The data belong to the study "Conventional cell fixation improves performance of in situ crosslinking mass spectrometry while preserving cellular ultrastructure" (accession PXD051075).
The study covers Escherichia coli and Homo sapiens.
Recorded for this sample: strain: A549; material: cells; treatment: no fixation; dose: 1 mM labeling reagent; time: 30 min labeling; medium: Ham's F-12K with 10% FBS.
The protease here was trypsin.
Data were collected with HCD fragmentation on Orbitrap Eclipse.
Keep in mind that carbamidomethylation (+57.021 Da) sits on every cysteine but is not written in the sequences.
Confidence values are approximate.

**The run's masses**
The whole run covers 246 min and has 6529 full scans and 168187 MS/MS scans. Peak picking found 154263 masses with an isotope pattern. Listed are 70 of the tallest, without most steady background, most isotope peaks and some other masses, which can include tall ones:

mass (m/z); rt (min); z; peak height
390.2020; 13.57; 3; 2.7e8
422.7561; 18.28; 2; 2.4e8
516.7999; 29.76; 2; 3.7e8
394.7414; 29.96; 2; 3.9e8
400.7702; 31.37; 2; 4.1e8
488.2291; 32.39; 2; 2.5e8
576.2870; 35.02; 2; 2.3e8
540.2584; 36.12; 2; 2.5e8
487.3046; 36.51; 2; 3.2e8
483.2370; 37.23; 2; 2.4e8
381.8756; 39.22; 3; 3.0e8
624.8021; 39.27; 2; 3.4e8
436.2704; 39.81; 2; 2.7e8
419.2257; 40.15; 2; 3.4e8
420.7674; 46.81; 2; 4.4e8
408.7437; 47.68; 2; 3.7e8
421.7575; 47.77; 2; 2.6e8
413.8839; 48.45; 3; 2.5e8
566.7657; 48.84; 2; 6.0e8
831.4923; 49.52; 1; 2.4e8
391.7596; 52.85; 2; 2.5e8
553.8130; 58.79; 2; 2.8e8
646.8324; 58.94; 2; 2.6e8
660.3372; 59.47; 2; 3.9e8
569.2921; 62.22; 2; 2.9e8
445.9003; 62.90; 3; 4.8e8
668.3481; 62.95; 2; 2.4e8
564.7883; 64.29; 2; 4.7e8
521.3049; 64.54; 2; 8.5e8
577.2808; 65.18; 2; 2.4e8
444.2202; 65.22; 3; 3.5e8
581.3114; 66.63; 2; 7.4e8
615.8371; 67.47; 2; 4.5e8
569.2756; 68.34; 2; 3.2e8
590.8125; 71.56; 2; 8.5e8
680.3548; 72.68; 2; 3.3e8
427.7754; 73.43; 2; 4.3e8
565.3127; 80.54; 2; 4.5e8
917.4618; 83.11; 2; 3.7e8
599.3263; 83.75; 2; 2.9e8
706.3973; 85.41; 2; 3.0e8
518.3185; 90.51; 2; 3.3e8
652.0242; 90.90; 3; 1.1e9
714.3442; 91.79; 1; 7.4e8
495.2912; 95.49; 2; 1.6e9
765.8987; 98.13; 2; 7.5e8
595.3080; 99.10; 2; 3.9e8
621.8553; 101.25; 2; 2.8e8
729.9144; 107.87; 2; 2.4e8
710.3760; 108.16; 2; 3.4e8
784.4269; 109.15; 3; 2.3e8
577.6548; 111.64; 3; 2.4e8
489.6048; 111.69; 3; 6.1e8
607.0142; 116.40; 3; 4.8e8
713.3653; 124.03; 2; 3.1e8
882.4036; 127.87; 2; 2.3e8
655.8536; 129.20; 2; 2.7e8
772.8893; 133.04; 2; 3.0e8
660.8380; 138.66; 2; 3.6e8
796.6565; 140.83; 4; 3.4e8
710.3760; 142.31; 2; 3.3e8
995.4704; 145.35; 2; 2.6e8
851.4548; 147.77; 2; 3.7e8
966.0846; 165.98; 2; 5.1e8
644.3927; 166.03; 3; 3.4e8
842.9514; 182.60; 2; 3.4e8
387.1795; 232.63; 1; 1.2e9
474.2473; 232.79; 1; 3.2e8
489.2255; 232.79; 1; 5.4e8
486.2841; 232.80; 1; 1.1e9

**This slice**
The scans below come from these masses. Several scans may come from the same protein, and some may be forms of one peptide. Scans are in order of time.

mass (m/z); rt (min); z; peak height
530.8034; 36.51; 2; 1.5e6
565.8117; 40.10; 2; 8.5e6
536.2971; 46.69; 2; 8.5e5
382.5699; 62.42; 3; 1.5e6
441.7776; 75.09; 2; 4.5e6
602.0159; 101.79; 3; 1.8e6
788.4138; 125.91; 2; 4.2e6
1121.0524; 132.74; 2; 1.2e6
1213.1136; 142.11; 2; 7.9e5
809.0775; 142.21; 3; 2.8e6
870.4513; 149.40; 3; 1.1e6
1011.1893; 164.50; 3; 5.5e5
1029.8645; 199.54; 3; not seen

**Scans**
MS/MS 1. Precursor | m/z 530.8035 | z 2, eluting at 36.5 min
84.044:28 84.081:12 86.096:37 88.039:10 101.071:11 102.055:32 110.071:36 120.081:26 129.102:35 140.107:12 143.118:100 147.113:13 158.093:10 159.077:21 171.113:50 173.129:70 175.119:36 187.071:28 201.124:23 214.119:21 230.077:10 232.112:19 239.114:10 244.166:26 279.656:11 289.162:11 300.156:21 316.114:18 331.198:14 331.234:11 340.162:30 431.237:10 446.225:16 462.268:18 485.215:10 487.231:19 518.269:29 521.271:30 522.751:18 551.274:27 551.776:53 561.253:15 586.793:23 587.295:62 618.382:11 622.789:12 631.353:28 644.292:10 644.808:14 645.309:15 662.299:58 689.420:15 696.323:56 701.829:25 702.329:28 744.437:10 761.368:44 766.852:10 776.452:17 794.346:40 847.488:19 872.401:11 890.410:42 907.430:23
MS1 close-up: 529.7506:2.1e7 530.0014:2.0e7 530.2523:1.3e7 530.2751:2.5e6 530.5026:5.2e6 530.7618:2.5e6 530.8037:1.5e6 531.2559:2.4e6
Candidate: VNASASSLK[Propionyl]K
Probability correct: 40%
Interpreted peaks: 147.113 = y1, 331.234 = y2, 618.382 = y5, 689.420 = y6, 776.452 = y7, 847.488 = y8, 214.119 = b2, 129.102 = y1-18, 84.081 = Imm-K-17, 86.096 = Imm-L/I

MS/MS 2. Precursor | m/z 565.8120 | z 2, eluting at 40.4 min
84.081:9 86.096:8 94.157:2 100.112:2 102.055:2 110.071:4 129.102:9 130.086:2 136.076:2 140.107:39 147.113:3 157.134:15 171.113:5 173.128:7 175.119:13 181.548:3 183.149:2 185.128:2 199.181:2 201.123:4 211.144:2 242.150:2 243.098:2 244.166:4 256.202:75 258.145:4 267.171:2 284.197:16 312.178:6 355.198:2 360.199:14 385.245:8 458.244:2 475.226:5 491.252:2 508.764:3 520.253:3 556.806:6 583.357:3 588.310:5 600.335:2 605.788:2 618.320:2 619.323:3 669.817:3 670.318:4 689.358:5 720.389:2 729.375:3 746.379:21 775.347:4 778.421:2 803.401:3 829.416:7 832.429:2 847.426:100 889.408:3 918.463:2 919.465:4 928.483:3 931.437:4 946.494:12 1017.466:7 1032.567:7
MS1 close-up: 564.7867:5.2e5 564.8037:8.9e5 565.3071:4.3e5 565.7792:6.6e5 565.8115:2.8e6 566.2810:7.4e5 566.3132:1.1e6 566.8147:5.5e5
Candidate: K[Propionyl]VTGTLDANR
Probability correct: 85%
Could also be: [Propionyl]-KVTGTLDANR - 5%
These differ only in where the modification sits.
Interpreted peaks (top candidate): 175.119 = y1, 360.199 = y3, 475.226 = y4, 588.310 = y5, 689.358 = y6, 746.379 = y7, 847.426 = y8, 946.494 = y9, 284.197 = b2, 385.245 = b3, 829.416 = y8-18, 928.483 = y9-18, 267.171 = b2-17, 157.134 = a1, 256.202 = a2, 556.806 = precursor-18^2, 173.128 = int VT-28, 201.123 = int VT, 258.145 = int VTG, 86.096 = Imm-L/I

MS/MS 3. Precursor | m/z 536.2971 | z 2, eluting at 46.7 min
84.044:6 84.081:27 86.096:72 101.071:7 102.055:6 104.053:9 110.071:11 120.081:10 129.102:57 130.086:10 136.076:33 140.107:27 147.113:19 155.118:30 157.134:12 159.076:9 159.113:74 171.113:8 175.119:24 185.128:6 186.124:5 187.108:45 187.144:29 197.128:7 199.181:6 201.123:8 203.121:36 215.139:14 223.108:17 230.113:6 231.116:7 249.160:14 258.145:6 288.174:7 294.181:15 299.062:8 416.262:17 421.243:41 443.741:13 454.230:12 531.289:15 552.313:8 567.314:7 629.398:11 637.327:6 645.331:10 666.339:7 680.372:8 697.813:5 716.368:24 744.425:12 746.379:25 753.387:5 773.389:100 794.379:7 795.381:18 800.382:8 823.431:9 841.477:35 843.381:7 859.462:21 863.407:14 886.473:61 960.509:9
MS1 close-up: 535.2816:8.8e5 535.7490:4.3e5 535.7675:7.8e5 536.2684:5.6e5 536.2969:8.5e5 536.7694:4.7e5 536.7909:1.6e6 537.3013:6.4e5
Candidate: VMPDGK[Propionyl]IQK
Probability correct: 75%
Interpreted peaks: 147.113 = y1, 629.398 = y5, 744.425 = y6, 841.477 = y7, 421.243 = y7^2, 231.116 = b2, 129.102 = y1-18, 130.086 = y1-17, 258.145 = y2-17, 203.121 = a2, 454.230 = int PDGK[Propionyl], 567.314 = int PDGK[Propionyl]I, 84.044 = Imm-Q-17, 84.081 = Imm-K-17, 86.096 = Imm-L/I, 101.071 = Imm-Q, 104.053 = Imm-M

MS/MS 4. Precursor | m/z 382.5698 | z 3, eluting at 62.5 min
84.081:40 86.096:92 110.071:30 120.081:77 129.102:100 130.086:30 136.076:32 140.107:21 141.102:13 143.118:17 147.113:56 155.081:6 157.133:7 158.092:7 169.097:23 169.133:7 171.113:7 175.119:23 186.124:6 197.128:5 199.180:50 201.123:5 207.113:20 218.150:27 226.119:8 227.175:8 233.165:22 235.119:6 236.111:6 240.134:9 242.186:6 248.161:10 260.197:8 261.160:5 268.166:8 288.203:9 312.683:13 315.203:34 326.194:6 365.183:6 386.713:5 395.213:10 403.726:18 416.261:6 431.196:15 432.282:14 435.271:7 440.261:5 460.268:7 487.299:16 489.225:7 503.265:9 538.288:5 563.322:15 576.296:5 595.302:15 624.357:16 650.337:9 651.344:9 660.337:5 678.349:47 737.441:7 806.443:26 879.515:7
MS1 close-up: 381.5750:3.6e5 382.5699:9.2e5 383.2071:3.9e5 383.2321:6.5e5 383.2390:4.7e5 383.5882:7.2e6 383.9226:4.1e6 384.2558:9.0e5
Candidate: LLLKDMK[Propionyl]TK
Probability correct: 90%
Interpreted peaks: 147.113 = y1, 248.161 = y2, 432.282 = y3, 563.322 = y4, 678.349 = y5, 806.443 = y6, 403.726 = y6^2, 460.268 = y7^2, 227.175 = b2, 129.102 = y1-18, 130.086 = y1-17, 660.337 = y5-18, 395.213 = y6-17^2, 199.180 = a2, 431.196 = int DMK[Propionyl], 84.081 = Imm-K-17, 86.096 = Imm-L/I

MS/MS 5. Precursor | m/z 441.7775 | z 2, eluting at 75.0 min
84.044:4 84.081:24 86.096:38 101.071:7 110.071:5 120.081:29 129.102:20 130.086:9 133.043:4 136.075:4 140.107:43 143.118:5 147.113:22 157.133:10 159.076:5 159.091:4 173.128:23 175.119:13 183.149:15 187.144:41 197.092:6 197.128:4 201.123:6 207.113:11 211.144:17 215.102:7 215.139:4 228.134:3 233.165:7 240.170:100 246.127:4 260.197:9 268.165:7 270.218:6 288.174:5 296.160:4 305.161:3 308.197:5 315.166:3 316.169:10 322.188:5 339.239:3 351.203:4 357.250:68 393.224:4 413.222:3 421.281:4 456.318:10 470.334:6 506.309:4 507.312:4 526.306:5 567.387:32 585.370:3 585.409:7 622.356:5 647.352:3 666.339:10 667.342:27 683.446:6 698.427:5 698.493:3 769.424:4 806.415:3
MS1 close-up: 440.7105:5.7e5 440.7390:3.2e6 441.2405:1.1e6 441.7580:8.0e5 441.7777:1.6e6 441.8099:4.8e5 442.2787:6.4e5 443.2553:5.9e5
Candidate: K[Propionyl]MPLPLK
Probability correct: 90%
Interpreted peaks: 147.113 = y1, 260.197 = y2, 357.250 = y3, 470.334 = y4, 567.387 = y5, 698.427 = y6, 316.169 = b2, 413.222 = b3, 526.306 = b4, 129.102 = y1-18, 130.086 = y1-17, 339.239 = y3-18, 157.133 = a1, 288.174 = a2, 308.197 = int PLP, 421.281 = int PLPL, 84.081 = Imm-K-17, 86.096 = Imm-L/I

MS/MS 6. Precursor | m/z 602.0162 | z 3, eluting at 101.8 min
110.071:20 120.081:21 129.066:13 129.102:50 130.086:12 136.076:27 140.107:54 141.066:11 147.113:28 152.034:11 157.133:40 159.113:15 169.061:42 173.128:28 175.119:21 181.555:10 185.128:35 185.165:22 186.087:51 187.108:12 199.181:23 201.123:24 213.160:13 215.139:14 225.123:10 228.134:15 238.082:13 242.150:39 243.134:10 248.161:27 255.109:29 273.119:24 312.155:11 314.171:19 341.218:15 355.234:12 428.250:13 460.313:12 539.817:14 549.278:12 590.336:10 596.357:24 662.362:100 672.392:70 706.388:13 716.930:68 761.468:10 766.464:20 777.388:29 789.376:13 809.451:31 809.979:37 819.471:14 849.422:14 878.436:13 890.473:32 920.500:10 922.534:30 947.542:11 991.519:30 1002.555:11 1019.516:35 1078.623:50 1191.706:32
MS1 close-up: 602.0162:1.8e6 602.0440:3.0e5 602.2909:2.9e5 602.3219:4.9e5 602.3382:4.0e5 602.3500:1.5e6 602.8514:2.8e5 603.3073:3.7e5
Candidate: GQSVGK[Propionyl]LGVLHPDVITK
Probability correct: 90%
Interpreted peaks: 147.113 = y1, 248.161 = y2, 460.313 = y4, 672.392 = y6, 809.451 = y7, 922.534 = y8, 1078.623 = y10, 539.817 = y10^2, 1191.706 = y11, 596.357 = y11^2, 716.930 = y13^2, 766.464 = y14^2, 809.979 = y15^2, 186.087 = b2, 273.119 = b3, 129.102 = y1-18, 130.086 = y1-17, 169.061 = b2-17, 255.109 = b3-18, 312.155 = int PDV, 341.218 = int VGK[Propionyl], 355.234 = int GK[Propionyl]L, 428.250 = int SVGK[Propionyl], 110.071 = Imm-H

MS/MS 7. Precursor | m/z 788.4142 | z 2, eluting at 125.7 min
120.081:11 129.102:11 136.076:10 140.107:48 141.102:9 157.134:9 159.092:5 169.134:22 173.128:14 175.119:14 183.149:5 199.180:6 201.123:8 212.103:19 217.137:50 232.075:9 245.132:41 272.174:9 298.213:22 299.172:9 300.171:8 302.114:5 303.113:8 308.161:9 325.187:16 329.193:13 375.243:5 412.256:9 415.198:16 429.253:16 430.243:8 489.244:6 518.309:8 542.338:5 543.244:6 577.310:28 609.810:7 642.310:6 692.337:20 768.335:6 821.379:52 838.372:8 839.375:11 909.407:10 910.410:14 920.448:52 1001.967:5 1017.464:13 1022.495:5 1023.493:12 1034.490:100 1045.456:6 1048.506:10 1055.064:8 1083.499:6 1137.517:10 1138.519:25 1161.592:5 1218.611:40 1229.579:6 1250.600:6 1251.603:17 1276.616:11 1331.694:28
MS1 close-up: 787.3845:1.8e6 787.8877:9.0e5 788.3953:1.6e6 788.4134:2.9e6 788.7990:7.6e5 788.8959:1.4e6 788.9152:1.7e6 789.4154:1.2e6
Candidate: IMLK[Propionyl]NVEDFTGPR
Probability correct: 90%
Interpreted peaks: 175.119 = y1, 272.174 = y2, 329.193 = y3, 430.243 = y4, 577.310 = y5, 692.337 = y6, 821.379 = y7, 920.448 = y8, 1034.490 = y9, 1218.611 = y10, 609.810 = y10^2, 1331.694 = y11, 245.132 = b2, 542.338 = b4, 1017.464 = y9-17, 217.137 = a2, 298.213 = int LK[Propionyl], 299.172 = int K[Propionyl]N, 412.256 = int LK[Propionyl]N, 429.253 = int MLK[Propionyl], 120.081 = Imm-F

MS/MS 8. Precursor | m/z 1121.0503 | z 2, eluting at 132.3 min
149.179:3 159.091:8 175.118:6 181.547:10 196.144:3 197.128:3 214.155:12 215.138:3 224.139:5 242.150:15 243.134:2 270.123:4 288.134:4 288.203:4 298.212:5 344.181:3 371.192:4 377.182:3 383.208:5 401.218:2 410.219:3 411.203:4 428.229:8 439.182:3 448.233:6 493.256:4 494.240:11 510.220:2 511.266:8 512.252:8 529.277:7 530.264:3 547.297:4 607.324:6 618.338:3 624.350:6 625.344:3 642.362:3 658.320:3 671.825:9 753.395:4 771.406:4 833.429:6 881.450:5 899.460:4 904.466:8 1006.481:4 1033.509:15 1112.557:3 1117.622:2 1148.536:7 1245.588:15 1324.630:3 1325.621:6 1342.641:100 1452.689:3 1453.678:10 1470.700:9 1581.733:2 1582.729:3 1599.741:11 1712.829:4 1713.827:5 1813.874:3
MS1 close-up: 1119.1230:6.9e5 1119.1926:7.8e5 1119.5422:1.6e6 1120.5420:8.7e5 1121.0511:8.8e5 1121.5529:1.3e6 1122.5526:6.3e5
Candidate: QIWTLEQPPDEAGSAAVCLR
Probability correct: 99%
Interpreted peaks: 175.118 = y1, 288.203 = y2, 448.233 = y3, 547.297 = y4, 618.338 = y5, 833.429 = y8, 904.466 = y9, 1033.509 = y10, 1148.536 = y11, 1245.588 = y12, 1342.641 = y13, 671.825 = y13^2, 1470.700 = y14, 1599.741 = y15, 1712.829 = y16, 1813.874 = y17, 242.150 = b2, 428.229 = b3, 529.277 = b4, 642.362 = b5, 771.406 = b6, 899.460 = b7, 1324.630 = y13-18, 1325.621 = y13-17, 1452.689 = y14-18, 1453.678 = y14-17, 1581.733 = y15-18, 1582.729 = y15-17, 224.139 = b2-18, 410.219 = b3-18, 411.203 = b3-17, 511.266 = b4-18, 512.252 = b4-17, 624.350 = b5-18, 753.395 = b6-18, 881.450 = b7-18, 214.155 = a2, 197.128 = int TL-18, 215.138 = int TL, 243.134 = int LE, 270.123 = int WT-18, 288.134 = int WT, 344.181 = int TLE, 371.192 = int LEQ, 383.208 = int IWT-18, 401.218 = int IWT, 439.182 = int PPDE, 510.220 = int PPDEA, 530.264 = int WTLE, 159.091 = Imm-W, 1713.827 = y16 isotope

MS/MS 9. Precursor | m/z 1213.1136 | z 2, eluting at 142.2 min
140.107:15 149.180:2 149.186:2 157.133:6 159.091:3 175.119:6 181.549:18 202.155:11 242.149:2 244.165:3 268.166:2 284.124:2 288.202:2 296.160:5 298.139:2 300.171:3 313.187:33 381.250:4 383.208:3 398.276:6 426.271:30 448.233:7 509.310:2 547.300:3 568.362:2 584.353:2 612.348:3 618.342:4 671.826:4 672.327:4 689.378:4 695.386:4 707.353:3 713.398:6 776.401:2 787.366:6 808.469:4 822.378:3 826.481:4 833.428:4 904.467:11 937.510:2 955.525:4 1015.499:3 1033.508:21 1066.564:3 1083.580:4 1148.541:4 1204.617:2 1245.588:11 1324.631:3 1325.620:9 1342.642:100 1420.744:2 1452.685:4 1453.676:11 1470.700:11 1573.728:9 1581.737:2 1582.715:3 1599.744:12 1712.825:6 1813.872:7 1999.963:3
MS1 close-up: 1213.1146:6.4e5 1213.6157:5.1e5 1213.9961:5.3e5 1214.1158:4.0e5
Compared with scan 8, this peptide measures about 184.13 Da heavier. Shared peaks include that scan's y11, y12, y13, y13^2, y14, y15, y16 and y17. Shifted by that mass: that scan's b2 to 426.271 (b3 here), b3 to 612.348 (b4 here), b4 to 713.398 (b5 here), b5 to 826.481 (b6 here), b6 to 955.525 (b7 here).
Candidate: K[Propionyl]QIWTLEQPPDEAGSAAVCLR
Probability correct: 65%
Could also be: [Propionyl]-KQIWTLEQPPDEAGSAAVCLR - 25%
These differ only in where the modification sits.
Interpreted peaks (top candidate): 175.119 = y1, 288.202 = y2, 448.233 = y3, 547.300 = y4, 618.342 = y5, 689.378 = y6, 776.401 = y7, 833.428 = y8, 904.467 = y9, 1033.508 = y10, 1148.541 = y11, 1245.588 = y12, 1342.642 = y13, 671.826 = y13^2, 1470.700 = y14, 1599.744 = y15, 1712.825 = y16, 1813.872 = y17, 1999.963 = y18, 313.187 = b2, 426.271 = b3, 612.348 = b4, 713.398 = b5, 826.481 = b6, 955.525 = b7, 1083.580 = b8, 1015.499 = y10-18, 1324.631 = y13-18, 1325.620 = y13-17, 1452.685 = y14-18, 1453.676 = y14-17, 1581.737 = y15-18, 1582.715 = y15-17, 296.160 = b2-17, 695.386 = b5-18, 808.469 = b6-18, 937.510 = b7-18, 1066.564 = b8-17, 157.133 = a1, 398.276 = a3, 584.353 = a4, 242.149 = int QI, 300.171 = int IW, 159.091 = Imm-W, 672.327 = y13^2 isotope

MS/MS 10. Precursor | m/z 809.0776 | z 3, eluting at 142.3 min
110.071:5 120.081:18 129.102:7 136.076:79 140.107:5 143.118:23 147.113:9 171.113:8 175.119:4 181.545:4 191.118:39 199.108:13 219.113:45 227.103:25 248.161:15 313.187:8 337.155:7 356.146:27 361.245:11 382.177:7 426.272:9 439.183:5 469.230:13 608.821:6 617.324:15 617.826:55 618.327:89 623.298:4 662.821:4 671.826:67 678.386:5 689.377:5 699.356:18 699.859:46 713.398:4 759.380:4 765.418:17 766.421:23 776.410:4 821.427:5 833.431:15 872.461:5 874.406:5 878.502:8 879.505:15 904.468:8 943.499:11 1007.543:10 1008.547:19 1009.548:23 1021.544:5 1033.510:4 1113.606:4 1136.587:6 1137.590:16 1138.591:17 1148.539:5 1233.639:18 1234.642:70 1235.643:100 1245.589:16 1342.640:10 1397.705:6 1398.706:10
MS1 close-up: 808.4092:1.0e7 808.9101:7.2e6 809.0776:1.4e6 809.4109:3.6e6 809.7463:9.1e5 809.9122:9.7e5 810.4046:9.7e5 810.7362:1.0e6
Compared with scan 8, the neutral mass is about 184.12 Da heavier. Shared peaks include that scan's y1, y8, y9, y10, y11, y12, y13 and y13^2. Moved by the same mass: scan 8's b2 to 426.272 (b3 here), b4 to 713.398 (b5 here).
Candidate: K[Propionyl]QIWTLEQPPDEAGSAAVCLR
Probability correct: 85%
Interpreted peaks: 175.119 = y1, 689.377 = y6, 776.410 = y7, 833.431 = y8, 904.468 = y9, 1033.510 = y10, 1148.539 = y11, 1245.589 = y12, 623.298 = y12^2, 1342.640 = y13, 671.826 = y13^2, 313.187 = b2, 426.272 = b3, 713.398 = b5, 759.380 = y7-17, 662.821 = y13-18^2, 439.183 = int PPDE

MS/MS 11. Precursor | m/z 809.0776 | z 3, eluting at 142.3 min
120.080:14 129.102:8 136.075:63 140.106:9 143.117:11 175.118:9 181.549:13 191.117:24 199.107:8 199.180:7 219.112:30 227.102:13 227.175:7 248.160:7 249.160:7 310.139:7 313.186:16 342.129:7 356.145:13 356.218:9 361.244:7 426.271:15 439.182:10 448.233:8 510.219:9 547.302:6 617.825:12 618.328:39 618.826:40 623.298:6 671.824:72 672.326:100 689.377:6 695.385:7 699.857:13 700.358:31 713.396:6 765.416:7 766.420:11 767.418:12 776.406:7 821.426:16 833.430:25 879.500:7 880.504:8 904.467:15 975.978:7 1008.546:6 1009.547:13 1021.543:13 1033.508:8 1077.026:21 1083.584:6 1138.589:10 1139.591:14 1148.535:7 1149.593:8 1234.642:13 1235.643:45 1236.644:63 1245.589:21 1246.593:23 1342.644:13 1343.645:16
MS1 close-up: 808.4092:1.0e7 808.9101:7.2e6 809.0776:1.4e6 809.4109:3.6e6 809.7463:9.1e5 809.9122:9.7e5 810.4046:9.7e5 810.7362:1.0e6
The same precursor as scan 10 and at about the same time. The peaks in common include that scan's y8, y9, y10, y11, y12, y12^2, y13 and y13^2.
Candidate: K[Propionyl]QIWTLEQPPDEAGSAAVCLR
Probability correct: 90%
Interpreted peaks: 175.118 = y1, 448.233 = y3, 547.302 = y4, 689.377 = y6, 776.406 = y7, 833.430 = y8, 904.467 = y9, 1033.508 = y10, 1148.535 = y11, 1245.589 = y12, 623.298 = y12^2, 1342.644 = y13, 671.824 = y13^2, 313.186 = b2, 426.271 = b3, 713.396 = b5, 1083.584 = b8, 695.385 = b5-18, 310.139 = int PPD, 342.129 = int PDE, 439.182 = int PPDE, 510.219 = int PPDEA, 672.326 = y13^2 isotope, 1246.593 = y12 isotope, 1343.645 = y13 isotope

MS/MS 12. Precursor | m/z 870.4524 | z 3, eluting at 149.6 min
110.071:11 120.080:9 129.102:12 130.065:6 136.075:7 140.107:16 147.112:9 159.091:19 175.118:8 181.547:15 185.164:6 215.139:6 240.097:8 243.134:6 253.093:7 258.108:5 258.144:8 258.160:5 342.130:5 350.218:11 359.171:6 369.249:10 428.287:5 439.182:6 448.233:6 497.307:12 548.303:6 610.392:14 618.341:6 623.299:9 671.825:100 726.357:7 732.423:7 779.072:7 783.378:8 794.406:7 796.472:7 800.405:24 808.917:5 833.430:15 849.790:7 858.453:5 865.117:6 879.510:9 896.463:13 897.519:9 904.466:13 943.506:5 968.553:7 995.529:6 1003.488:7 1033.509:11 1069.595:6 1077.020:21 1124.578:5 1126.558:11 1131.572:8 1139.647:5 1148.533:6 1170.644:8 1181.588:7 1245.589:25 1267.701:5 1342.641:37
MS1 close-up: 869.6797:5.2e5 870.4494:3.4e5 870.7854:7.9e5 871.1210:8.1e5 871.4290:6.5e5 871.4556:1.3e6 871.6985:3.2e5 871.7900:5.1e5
Compared with scan 10, the neutral mass is about 184.12 Da heavier. The peaks in common include that scan's y8, y9, y10, y11, y12, y12^2, y13 and y13^2. Moved by the same mass: that scan's b2 to 497.307 (b3 here), b3 to 610.392 (b4 here), b5 to 897.519 (b6 here).
Candidate: K[Propionyl]K[Propionyl]QIWTLEQPPDEAGSAAVCLR
Probability correct: 85%
Interpreted peaks: 175.118 = y1, 448.233 = y3, 618.341 = y5, 833.430 = y8, 904.466 = y9, 1033.509 = y10, 1148.533 = y11, 1245.589 = y12, 623.299 = y12^2, 1342.641 = y13, 671.825 = y13^2, 369.249 = b2, 497.307 = b3, 610.392 = b4, 796.472 = b5, 897.519 = b6, 1139.647 = b8, 1267.701 = b9, 879.510 = b6-18, 215.139 = int TL, 240.097 = int EQ-18, 243.134 = int LE, 258.108 = int EQ, 342.130 = int PDE, 439.182 = int PPDE, 159.091 = Imm-W

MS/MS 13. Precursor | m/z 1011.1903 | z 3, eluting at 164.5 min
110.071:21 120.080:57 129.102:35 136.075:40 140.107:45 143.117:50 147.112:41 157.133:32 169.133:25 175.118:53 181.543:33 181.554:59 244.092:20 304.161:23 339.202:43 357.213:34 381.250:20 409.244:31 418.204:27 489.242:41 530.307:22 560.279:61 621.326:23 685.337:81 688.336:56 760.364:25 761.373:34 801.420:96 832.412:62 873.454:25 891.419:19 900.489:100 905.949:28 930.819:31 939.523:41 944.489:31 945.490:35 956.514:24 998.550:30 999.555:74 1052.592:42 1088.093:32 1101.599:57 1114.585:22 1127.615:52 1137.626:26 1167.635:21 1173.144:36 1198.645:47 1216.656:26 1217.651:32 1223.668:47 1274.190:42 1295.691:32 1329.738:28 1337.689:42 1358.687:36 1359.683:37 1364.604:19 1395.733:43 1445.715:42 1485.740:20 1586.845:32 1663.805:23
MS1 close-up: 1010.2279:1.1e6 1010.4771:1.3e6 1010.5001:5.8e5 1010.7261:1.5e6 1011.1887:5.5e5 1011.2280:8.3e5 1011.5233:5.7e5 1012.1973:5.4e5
Candidate: ATK[Propionyl]VGKDELFALEQSCAQVVLQAANER
Probability correct: 90%
Interpreted peaks: 175.118 = y1, 304.161 = y2, 418.204 = y3, 489.242 = y4, 560.279 = y5, 688.336 = y6, 801.420 = y7, 900.489 = y8, 999.555 = y9, 1127.615 = y10, 1198.645 = y11, 1358.687 = y12, 1445.715 = y13, 357.213 = b3, 998.550 = b9, 1216.656 = b11, 1329.738 = b12, 1586.845 = b14, 339.202 = b3-18, 120.080 = Imm-F, 1217.651 = b11 isotope, 1359.683 = y12 isotope

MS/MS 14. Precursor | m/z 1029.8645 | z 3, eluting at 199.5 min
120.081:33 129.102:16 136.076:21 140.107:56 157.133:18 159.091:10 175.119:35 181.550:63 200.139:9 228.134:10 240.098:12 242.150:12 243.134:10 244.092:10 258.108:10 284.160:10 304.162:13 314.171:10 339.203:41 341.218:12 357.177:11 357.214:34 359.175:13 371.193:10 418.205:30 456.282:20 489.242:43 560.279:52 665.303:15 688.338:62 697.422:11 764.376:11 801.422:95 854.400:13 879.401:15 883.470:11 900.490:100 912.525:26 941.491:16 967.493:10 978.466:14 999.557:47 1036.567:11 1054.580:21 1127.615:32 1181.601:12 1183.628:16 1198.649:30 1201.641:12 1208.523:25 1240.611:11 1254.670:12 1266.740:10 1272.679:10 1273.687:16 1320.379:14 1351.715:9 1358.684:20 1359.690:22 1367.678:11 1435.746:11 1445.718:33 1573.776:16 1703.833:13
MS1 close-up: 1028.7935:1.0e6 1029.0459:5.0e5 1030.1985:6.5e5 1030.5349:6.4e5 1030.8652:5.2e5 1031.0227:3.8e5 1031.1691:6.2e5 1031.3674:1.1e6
Relative to scan 13, this peptide measures about 56.02 Da heavier. Recurring here: scan 13's y6, y7, y8, y9, y10, y11, y12 and y13. Moved by the same mass: that scan's b9 to 1054.580, b11 to 1272.679.
Candidate: ATK[Propionyl]VGK[Propionyl]DELFALEQSCAQVVLQAANER
Probability correct: 90%
Interpreted peaks: 175.119 = y1, 304.162 = y2, 418.205 = y3, 489.242 = y4, 560.279 = y5, 688.338 = y6, 801.422 = y7, 900.490 = y8, 999.557 = y9, 1127.615 = y10, 1198.649 = y11, 1358.684 = y12, 1445.718 = y13, 1573.776 = y14, 357.214 = b3, 456.282 = b4, 697.422 = b6, 941.491 = b8, 1054.580 = b9, 1201.641 = b10, 1272.679 = b11, 883.470 = y8-17, 339.203 = b3-18, 1036.567 = b9-18, 1183.628 = b10-18, 1254.670 = b11-18, 200.139 = int QV-28, 228.134 = int QV, 240.098 = int EQ-18, 242.150 = int GK[Propionyl], 243.134 = int EL, 244.092 = int NE, 258.108 = int EQ, 314.171 = int ALE, 341.218 = int K[Propionyl]VG, 357.177 = int GK[Propionyl]D, 371.193 = int LEQ, 120.081 = Imm-F, 1359.690 = y12 isotope

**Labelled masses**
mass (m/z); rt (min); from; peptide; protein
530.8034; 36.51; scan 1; VNASASSLK[Propionyl]K (only a guess); FSCN1, if the peptide is right
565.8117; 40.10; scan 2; K[Propionyl]VTGTLDANR (site uncertain); FSCN1
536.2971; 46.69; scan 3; VMPDGK[Propionyl]IQK (uncertain); FARSB, if the peptide is right
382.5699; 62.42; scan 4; LLLKDMK[Propionyl]TK; SPCS3
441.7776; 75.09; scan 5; K[Propionyl]MPLPLK; FARSB
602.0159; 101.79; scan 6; GQSVGK[Propionyl]LGVLHPDVITK; FARSB
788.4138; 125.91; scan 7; IMLK[Propionyl]NVEDFTGPR; SPCS3
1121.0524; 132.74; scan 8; QIWTLEQPPDEAGSAAVCLR; FSCN1
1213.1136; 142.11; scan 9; K[Propionyl]QIWTLEQPPDEAGSAAVCLR (site uncertain); FSCN1
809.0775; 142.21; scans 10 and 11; K[Propionyl]QIWTLEQPPDEAGSAAVCLR; FSCN1
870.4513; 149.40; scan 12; K[Propionyl]K[Propionyl]QIWTLEQPPDEAGSAAVCLR; FSCN1
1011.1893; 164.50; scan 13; ATK[Propionyl]VGKDELFALEQSCAQVVLQAANER; FSCN1
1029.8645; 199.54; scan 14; ATK[Propionyl]VGK[Propionyl]DELFALEQSCAQVVLQAANER; FSCN1

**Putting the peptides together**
- Scans 2, 8, 9, 10, 11, 12, 13 and 14: 5 peptides of Fascin (FSCN1, Q16658). These scans cover residues 42-63, 245-271 and 399-408 of its 493 residues. Scan 1 may belong here too.
- Scans 4 and 7: 2 peptides of Signal peptidase complex subunit 3 (SPCS3, P61009). These scans cover residues 46-58 and 118-126 of its 180 residues.
- Scans 5 and 6: 2 peptides of Phenylalanine--tRNA ligase beta subunit (FARSB, Q9NSD9). These scans cover residues 467-473 and 555-571 of its 589 residues. Scan 3 may belong here too.